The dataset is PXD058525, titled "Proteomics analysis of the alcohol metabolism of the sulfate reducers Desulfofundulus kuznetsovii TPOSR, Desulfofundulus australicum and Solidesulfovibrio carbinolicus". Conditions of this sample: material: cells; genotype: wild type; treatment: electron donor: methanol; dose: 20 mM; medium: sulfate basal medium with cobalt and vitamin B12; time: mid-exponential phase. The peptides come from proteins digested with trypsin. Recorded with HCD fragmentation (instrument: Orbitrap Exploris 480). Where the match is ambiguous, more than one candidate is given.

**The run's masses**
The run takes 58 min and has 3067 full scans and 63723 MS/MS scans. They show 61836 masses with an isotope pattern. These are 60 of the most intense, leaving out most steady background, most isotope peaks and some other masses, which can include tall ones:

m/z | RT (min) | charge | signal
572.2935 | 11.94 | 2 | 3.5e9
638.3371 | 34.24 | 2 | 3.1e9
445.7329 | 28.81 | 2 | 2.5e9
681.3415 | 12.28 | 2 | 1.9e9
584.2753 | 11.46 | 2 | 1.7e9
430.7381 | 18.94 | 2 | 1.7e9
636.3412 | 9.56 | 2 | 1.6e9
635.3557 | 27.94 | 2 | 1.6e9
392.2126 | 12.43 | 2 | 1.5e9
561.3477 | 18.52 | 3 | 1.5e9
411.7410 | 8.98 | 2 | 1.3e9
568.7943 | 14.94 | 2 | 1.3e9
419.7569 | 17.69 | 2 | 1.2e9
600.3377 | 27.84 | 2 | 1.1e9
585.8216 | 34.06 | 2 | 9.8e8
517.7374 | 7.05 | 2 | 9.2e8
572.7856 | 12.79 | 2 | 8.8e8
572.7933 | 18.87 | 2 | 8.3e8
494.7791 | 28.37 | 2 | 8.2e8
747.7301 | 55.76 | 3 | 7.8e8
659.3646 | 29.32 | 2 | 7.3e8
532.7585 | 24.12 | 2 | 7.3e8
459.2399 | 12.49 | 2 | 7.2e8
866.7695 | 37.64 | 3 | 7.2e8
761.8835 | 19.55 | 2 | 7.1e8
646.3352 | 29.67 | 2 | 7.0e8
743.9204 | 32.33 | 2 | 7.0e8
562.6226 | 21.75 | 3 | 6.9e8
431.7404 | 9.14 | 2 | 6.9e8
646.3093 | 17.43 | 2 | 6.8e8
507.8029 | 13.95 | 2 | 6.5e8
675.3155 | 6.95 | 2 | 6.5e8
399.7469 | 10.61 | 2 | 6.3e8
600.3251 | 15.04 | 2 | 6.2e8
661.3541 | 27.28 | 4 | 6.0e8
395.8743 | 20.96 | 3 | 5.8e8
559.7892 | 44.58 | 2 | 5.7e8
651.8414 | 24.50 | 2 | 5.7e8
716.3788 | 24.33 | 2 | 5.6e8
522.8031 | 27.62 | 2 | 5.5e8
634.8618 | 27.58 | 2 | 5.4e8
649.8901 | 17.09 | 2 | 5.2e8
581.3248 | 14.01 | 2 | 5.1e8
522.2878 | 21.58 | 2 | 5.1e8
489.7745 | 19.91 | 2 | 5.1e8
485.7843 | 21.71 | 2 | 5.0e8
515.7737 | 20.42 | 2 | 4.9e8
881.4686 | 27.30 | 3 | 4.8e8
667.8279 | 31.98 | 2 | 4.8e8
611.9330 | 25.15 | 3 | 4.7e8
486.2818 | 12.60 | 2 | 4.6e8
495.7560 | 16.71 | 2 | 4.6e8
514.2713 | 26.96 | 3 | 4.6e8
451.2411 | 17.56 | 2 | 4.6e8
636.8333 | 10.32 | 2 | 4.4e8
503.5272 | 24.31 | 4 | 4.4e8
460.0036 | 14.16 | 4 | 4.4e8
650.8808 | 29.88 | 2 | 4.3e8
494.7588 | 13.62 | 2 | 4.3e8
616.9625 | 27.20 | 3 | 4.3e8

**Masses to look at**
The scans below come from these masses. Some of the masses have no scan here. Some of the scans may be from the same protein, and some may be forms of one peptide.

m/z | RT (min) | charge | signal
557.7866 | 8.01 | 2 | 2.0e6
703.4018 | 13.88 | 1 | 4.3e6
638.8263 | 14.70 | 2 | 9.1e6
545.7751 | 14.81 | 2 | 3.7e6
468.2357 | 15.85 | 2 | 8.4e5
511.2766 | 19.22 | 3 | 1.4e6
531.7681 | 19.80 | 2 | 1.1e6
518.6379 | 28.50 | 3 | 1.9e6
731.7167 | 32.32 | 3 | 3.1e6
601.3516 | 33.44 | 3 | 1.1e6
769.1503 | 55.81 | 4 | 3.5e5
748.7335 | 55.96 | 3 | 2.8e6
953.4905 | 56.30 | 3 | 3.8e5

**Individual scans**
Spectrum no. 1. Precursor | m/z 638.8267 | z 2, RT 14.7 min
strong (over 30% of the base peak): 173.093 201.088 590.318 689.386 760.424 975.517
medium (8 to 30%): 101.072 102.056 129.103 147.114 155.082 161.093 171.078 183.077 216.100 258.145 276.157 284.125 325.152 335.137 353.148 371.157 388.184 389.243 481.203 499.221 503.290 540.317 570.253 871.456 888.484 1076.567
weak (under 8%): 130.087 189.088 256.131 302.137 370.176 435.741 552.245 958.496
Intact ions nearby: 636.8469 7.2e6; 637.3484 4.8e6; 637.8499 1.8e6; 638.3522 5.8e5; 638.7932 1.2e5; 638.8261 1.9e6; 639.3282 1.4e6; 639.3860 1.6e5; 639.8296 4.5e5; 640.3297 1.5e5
Peptide candidates: {"EATSQAVSNIEK": "almost certain, 99%"}
Source protein: Methyl-accepting chemotaxis protein (C3Y92_15745, A0A4P6HPI9, Solidesulfovibrio carbinolicus)
Labelled peaks:
| m/z | ion |
|---|---|
| 147.114 | y1 |
| 276.157 | y2 |
| 389.243 | y3 |
| 503.290 | y4 |
| 590.318 | y5 |
| 689.386 | y6 |
| 760.424 | y7 |
| 888.484 | y8 |
| 975.517 | y9 |
| 1076.567 | y10 |
| 201.088 | b2 |
| 302.137 | b3 |
| 129.103 | y1-H2O |
| 130.087 | y1-NH3 |
| 258.145 | y2-H2O |
| 871.456 | y8-NH3 |
| 435.741 | y8-H2O^2+ |
| 958.496 | y9-NH3 |
| 183.077 | b2-H2O |
| 284.125 | b3-H2O |
| 371.157 | b4-H2O |
| 499.221 | b5-H2O |
| 570.253 | b6-H2O |
| 102.056 | a1 |
| 173.093 | a2 |
| 161.093 | internal-TS-CO |
| 171.078 | internal-TS-H2O |
| 189.088 | internal-TS |
| 216.100 | internal-SQ |
| 388.184 | internal-ATSQ |
| 101.072 | imm(Q) |

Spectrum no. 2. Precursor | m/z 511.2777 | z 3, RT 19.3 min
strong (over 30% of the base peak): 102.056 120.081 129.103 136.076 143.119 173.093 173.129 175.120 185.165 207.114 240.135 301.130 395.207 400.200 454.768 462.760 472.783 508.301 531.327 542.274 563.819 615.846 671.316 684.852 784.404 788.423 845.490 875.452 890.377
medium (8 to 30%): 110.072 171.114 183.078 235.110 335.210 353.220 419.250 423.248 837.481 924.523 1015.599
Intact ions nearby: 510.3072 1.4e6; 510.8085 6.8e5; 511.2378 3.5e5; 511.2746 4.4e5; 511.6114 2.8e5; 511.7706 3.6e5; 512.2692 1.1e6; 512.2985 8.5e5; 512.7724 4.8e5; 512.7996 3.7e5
Relative to scan 1, this peptide measures about 255.17 Da heavier. Shifted by that mass: that scan's y2 to 531.327 (y4 here), y5 to 845.490 (y7 here), y7 to 1015.599 (y9 here).
Peptide candidates: {"EATSQAVSNIEKVR": "highly likely, 90%"}
Source protein: Methyl-accepting chemotaxis protein (C3Y92_15745, A0A4P6HPI9, Solidesulfovibrio carbinolicus)
Labelled peaks:
| m/z | ion |
|---|---|
| 175.120 | y1 |
| 531.327 | y4 |
| 845.490 | y7 |
| 423.248 | y7^2+ |
| 472.783 | y8^2+ |
| 1015.599 | y9 |
| 508.301 | y9^2+ |
| 615.846 | y11^2+ |
| 563.819 | y10-NH3^2+ |
| 183.078 | b2-H2O |
| 102.056 | a1 |
| 173.093 | a2 |

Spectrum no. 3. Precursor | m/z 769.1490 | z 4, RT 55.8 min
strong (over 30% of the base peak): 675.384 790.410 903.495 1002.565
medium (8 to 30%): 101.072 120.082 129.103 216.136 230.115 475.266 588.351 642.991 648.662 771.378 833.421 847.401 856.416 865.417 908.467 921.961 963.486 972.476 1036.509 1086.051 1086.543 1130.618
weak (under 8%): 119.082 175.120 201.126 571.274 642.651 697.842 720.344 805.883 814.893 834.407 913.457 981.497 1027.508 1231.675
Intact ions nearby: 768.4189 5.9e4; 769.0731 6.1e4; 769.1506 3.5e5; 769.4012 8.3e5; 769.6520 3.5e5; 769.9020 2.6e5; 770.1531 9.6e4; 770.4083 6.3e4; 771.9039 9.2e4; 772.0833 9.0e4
Peptide candidates: {"SKEGNFGINGKDFFSTITQVIDSLNSVR": "almost certain, 99%"}
Source protein: Methyl-accepting chemotaxis protein (C3Y92_15745, A0A4P6HPI9, Solidesulfovibrio carbinolicus)
Labelled peaks:
| m/z | ion |
|---|---|
| 175.120 | y1 |
| 475.266 | y4 |
| 588.351 | y5 |
| 675.384 | y6 |
| 790.410 | y7 |
| 903.495 | y8 |
| 1002.565 | y9 |
| 1130.618 | y10 |
| 1231.675 | y11 |
| 216.136 | b2 |
| 720.344 | b7 |
| 833.421 | b8 |
| 697.842 | b13^2+ |
| 771.378 | b14^2+ |
| 814.893 | b15^2+ |
| 865.417 | b16^2+ |
| 921.961 | b17^2+ |
| 972.476 | b18^2+ |
| 648.662 | b18^3+ |
| 1036.509 | b19^2+ |
| 1086.051 | b20^2+ |
| 805.883 | b15-H2O^2+ |
| 856.416 | b16-H2O^2+ |
| 913.457 | b17-NH3^2+ |
| 963.486 | b18-H2O^2+ |
| 1027.508 | b19-H2O^2+ |
| 201.126 | internal-SL |
| 230.115 | internal-TQ |
| 101.072 | imm(Q) |
| 120.082 | imm(F) |

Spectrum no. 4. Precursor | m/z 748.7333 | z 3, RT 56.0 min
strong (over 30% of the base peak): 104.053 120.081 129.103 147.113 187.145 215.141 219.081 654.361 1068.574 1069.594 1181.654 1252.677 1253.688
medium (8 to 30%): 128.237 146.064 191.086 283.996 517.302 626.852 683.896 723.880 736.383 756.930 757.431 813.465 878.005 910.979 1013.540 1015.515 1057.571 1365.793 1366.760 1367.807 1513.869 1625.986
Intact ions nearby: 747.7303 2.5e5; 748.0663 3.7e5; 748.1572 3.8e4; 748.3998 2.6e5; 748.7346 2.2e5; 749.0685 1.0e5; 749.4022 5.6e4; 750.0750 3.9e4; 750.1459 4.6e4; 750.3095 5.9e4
Peptide candidates: {"MSGNTQLFIAISDLVHELQK": "almost certain, 99%"}
Source protein: Methyl-accepting chemotaxis protein (C3Y92_15745, A0A4P6HPI9, Solidesulfovibrio carbinolicus)
Labelled peaks:
| m/z | ion |
|---|---|
| 147.113 | y1 |
| 517.302 | y4 |
| 654.361 | y5 |
| 1068.574 | y9 |
| 1181.654 | y10 |
| 1252.677 | y11 |
| 626.852 | y11^2+ |
| 1365.793 | y12 |
| 756.930 | y13^2+ |
| 813.465 | y14^2+ |
| 219.081 | b2 |
| 129.103 | y1-H2O |
| 191.086 | a2 |
| 104.053 | imm(M) |
| 120.081 | imm(F) |
| 757.431 | y13^2+ 13C |
| 1253.688 | y11 13C |

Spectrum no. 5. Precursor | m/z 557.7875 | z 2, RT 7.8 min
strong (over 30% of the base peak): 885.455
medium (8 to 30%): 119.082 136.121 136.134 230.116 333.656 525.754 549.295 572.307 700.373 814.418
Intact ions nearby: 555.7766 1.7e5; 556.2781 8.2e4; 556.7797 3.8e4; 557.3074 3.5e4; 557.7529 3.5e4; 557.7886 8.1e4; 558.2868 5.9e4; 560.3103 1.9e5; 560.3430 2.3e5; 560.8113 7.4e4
Peptide candidates: {"TQANQNSPVR": "highly likely, 90%"}
Source protein: Methyl-accepting chemotaxis protein (C3Y92_15745, A0A4P6HPI9, Solidesulfovibrio carbinolicus)
Labelled peaks:
| m/z | ion |
|---|---|
| 700.373 | y6 |
| 814.418 | y7 |
| 885.455 | y8 |
| 230.116 | b2 |

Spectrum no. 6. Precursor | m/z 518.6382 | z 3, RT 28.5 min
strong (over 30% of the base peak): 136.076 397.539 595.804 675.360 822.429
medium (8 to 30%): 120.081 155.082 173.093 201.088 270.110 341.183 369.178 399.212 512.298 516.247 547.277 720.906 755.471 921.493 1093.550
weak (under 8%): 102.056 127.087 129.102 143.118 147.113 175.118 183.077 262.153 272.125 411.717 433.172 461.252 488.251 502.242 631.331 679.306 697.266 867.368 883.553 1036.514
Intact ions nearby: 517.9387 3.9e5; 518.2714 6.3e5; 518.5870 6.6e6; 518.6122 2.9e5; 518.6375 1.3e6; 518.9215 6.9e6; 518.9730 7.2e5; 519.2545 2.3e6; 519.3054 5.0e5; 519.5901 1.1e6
Peptide candidates: {"LSDNQIKPVIDALK": "highly likely, 90%"}
Source protein: Methyl-accepting chemotaxis protein (C3Y92_15745, A0A4P6HPI9, Solidesulfovibrio carbinolicus)
Labelled peaks:
| m/z | ion |
|---|---|
| 147.113 | y1 |
| 755.471 | y7 |
| 883.553 | y8 |
| 720.906 | y13^2+ |
| 129.102 | y1-H2O |

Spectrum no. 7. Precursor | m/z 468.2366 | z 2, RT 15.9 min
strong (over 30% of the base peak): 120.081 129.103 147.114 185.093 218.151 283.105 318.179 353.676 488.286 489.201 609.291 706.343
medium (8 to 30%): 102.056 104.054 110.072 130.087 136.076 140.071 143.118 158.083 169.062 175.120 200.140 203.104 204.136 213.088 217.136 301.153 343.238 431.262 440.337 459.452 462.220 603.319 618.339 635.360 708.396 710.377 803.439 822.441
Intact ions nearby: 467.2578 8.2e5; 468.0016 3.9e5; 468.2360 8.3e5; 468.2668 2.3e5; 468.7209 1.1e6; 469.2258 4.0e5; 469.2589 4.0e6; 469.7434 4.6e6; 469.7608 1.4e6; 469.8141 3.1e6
Peptide candidates: {"EGNFGINGK": "almost certain, 99%"}
Source protein: Methyl-accepting chemotaxis protein (C3Y92_15745, A0A4P6HPI9, Solidesulfovibrio carbinolicus)
Labelled peaks:
| m/z | ion |
|---|---|
| 147.114 | y1 |
| 204.136 | y2 |
| 318.179 | y3 |
| 431.262 | y4 |
| 488.286 | y5 |
| 635.360 | y6 |
| 129.103 | y1-H2O |
| 130.087 | y1-NH3 |
| 301.153 | y3-NH3 |
| 169.062 | b2-H2O |
| 283.105 | b3-H2O |
| 102.056 | a1 |
| 120.081 | imm(F) |

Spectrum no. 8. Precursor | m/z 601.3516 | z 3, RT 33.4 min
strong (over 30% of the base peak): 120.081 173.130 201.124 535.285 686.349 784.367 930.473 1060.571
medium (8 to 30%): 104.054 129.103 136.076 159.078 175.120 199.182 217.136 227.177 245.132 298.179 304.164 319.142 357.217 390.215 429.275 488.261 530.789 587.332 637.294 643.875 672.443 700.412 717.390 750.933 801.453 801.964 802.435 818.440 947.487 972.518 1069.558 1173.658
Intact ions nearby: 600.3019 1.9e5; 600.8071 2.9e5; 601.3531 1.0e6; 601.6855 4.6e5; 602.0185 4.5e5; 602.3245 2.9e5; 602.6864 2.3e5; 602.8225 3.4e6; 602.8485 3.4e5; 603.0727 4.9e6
Peptide candidates: {"SLTTIIILETAKENAGK": "almost certain, 99%"}
Source protein: Methyl-accepting chemotaxis protein (C3Y92_15745, A0A4P6HPI9, Solidesulfovibrio carbinolicus)
Labelled peaks:
| m/z | ion |
|---|---|
| 717.390 | y7 |
| 818.440 | y8 |
| 947.487 | y9 |
| 1060.571 | y10 |
| 530.789 | y10^2+ |
| 1173.658 | y11 |
| 587.332 | y11^2+ |
| 643.875 | y12^2+ |
| 700.412 | y13^2+ |
| 750.933 | y14^2+ |
| 801.453 | y15^2+ |
| 201.124 | b2 |
| 129.103 | y1-H2O |
| 930.473 | y9-NH3 |
| 173.130 | a2 |
| 429.275 | internal-LTTI |

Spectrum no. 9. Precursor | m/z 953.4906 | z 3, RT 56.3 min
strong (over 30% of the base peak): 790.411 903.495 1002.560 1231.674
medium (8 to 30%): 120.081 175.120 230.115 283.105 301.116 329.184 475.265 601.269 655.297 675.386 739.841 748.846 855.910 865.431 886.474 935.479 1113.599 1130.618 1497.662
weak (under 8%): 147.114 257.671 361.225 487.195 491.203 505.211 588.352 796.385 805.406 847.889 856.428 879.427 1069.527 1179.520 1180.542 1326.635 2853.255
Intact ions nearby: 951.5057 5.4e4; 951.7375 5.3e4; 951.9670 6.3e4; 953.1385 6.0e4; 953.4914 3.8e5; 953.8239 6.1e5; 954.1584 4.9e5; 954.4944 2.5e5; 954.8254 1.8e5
Compared with scan 3, the neutral mass is about 215.12 Da lighter. Recurring here: scan 3's y4, y5, y6, y7, y8, y9, y10 and y11.
Peptide candidates: {"EGNFGINGKDFFSTITQVIDSLNSVR": "almost certain, 99%"}
Source protein: Methyl-accepting chemotaxis protein (C3Y92_15745, A0A4P6HPI9, Solidesulfovibrio carbinolicus)
Labelled peaks:
| m/z | ion |
|---|---|
| 175.120 | y1 |
| 361.225 | y3 |
| 475.265 | y4 |
| 588.352 | y5 |
| 675.386 | y6 |
| 790.411 | y7 |
| 903.495 | y8 |
| 1002.560 | y9 |
| 1130.618 | y10 |
| 1231.674 | y11 |
| 301.116 | b3 |
| 505.211 | b5 |
| 1326.635 | b12 |
| 329.184 | y6-H2O^2+ |
| 886.474 | y8-NH3 |
| 1113.599 | y10-NH3 |
| 283.105 | b3-H2O |
| 487.195 | b5-H2O |
| 601.269 | b6-NH3 |
| 655.297 | b12-NH3^2+ |
| 1497.662 | b14-NH3 |
| 748.846 | b14-H2O^2+ |
| 805.406 | b15-H2O^2+ |
| 855.910 | b16-H2O^2+ |
| 230.115 | internal-TQ |
| 120.081 | imm(F) |

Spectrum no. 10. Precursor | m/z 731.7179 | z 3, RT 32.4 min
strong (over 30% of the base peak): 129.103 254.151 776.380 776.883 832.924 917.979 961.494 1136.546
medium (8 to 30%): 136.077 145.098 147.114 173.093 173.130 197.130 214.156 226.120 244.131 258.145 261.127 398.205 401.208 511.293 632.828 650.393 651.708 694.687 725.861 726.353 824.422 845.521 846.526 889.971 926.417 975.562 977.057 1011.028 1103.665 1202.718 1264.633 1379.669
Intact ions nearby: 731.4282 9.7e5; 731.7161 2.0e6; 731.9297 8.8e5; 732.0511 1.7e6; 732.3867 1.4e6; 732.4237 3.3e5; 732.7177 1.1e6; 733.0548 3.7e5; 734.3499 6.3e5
Peptide candidates: {"ATVSGILTADKPINEEMFTR": "almost certain, 99%"}
Source protein: Methyl-accepting chemotaxis protein (C3Y92_15745, A0A4P6HPI9, Solidesulfovibrio carbinolicus)
Labelled peaks:
| m/z | ion |
|---|---|
| 926.417 | y7 |
| 1136.546 | y9 |
| 1264.633 | y10 |
| 632.828 | y10^2+ |
| 1379.669 | y11 |
| 725.861 | y12^2+ |
| 776.380 | y13^2+ |
| 832.924 | y14^2+ |
| 917.979 | y16^2+ |
| 961.494 | y17^2+ |
| 1011.028 | y18^2+ |
| 173.093 | b2 |
| 254.151 | b3-H2O |
| 398.205 | b5-H2O |
| 511.293 | b6-H2O |
| 145.098 | a2 |
| 244.131 | internal-DK |
| 258.145 | internal-SGI |
| 401.208 | internal-LTAD |
| 776.883 | y13^2+ 13C |

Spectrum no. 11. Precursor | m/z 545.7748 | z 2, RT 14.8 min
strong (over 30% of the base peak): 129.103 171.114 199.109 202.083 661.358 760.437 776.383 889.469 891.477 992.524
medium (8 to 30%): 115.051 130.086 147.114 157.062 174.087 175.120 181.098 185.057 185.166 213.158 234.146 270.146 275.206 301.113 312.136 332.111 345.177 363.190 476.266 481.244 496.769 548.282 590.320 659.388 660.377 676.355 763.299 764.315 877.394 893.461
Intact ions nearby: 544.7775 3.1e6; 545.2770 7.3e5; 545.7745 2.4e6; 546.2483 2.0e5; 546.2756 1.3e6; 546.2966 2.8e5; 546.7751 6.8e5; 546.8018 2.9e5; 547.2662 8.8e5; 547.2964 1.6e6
Peptide candidates: {"SNIDANLESK": "almost certain, 99%"}
Source protein: Methyl-accepting chemotaxis protein (C3Y92_15745, A0A4P6HPI9, Solidesulfovibrio carbinolicus)
Labelled peaks:
| m/z | ion |
|---|---|
| 147.114 | y1 |
| 234.146 | y2 |
| 363.190 | y3 |
| 590.320 | y5 |
| 661.358 | y6 |
| 776.383 | y7 |
| 889.469 | y8 |
| 202.083 | b2 |
| 129.103 | y1-H2O |
| 130.086 | y1-NH3 |
| 345.177 | y3-H2O |
| 185.057 | b2-NH3 |
| 174.087 | a2 |

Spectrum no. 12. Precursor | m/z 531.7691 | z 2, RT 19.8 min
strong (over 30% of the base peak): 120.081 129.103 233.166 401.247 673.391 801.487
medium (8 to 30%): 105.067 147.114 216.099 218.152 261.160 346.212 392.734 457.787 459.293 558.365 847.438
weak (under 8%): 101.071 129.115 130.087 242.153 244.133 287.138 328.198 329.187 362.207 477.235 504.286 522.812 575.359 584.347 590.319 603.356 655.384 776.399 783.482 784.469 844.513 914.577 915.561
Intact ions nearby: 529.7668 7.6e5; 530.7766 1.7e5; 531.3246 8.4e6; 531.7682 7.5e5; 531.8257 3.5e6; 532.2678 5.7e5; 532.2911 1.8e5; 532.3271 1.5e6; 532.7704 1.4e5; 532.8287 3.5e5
Peptide candidates: {"SQAWLDTNK": "highly likely, 90%"}
Source protein: Methyl-accepting chemotaxis protein (C3Y92_15745, A0A4P6HPI9, Solidesulfovibrio carbinolicus)
Labelled peaks:
| m/z | ion |
|---|---|
| 147.114 | y1 |
| 261.160 | y2 |
| 362.207 | y3 |
| 477.235 | y4 |
| 590.319 | y5 |
| 776.399 | y6 |
| 847.438 | y7 |
| 216.099 | b2 |
| 287.138 | b3 |
| 129.103 | y1-H2O |
| 130.087 | y1-NH3 |
| 244.133 | y2-NH3 |
| 101.071 | imm(Q) |
Likely also present: FIKDVLQAK, charge 2, m/z 531.32; its peaks: y2 218.152, y3 346.212, y4 459.293, b4 504.286, y5 558.365, b5 603.356, y6 673.391, y7 801.487, y8 914.577

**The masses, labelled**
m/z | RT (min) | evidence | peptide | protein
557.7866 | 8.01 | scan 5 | TQANQNSPVR | Methyl-accepting chemotaxis protein (A0A4P6HPI9)
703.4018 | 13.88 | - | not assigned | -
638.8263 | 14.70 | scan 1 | EATSQAVSNIEK | Methyl-accepting chemotaxis protein (A0A4P6HPI9)
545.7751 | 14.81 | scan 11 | SNIDANLESK | Methyl-accepting chemotaxis protein (A0A4P6HPI9)
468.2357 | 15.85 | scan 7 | EGNFGINGK | Methyl-accepting chemotaxis protein (A0A4P6HPI9)
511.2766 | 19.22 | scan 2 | EATSQAVSNIEKVR | Methyl-accepting chemotaxis protein (A0A4P6HPI9)
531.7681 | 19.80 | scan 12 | SQAWLDTNK | Methyl-accepting chemotaxis protein (A0A4P6HPI9)
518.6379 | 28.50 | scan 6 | LSDNQIKPVIDALK | Methyl-accepting chemotaxis protein (A0A4P6HPI9)
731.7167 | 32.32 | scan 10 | ATVSGILTADKPINEEMFTR | Methyl-accepting chemotaxis protein (A0A4P6HPI9)
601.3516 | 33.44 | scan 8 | SLTTIIILETAKENAGK | Methyl-accepting chemotaxis protein (A0A4P6HPI9)
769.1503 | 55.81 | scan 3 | SKEGNFGINGKDFFSTITQVIDSLNSVR | Methyl-accepting chemotaxis protein (A0A4P6HPI9)
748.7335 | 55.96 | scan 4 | MSGNTQLFIAISDLVHELQK | Methyl-accepting chemotaxis protein (A0A4P6HPI9)
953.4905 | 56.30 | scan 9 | EGNFGINGKDFFSTITQVIDSLNSVR | Methyl-accepting chemotaxis protein (A0A4P6HPI9)

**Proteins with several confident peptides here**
- Scans 1, 2, 3, 4, 5, 6, 7, 8, 9, 10, 11 and 12: 12 peptides of Methyl-accepting chemotaxis protein (C3Y92_15745, A0A4P6HPI9, Solidesulfovibrio carbinolicus). These scans cover residues 91-110, 133-146, 156-179, 211-227, 230-249, 255-264, 282-290 and 299-326 of its 760 residues.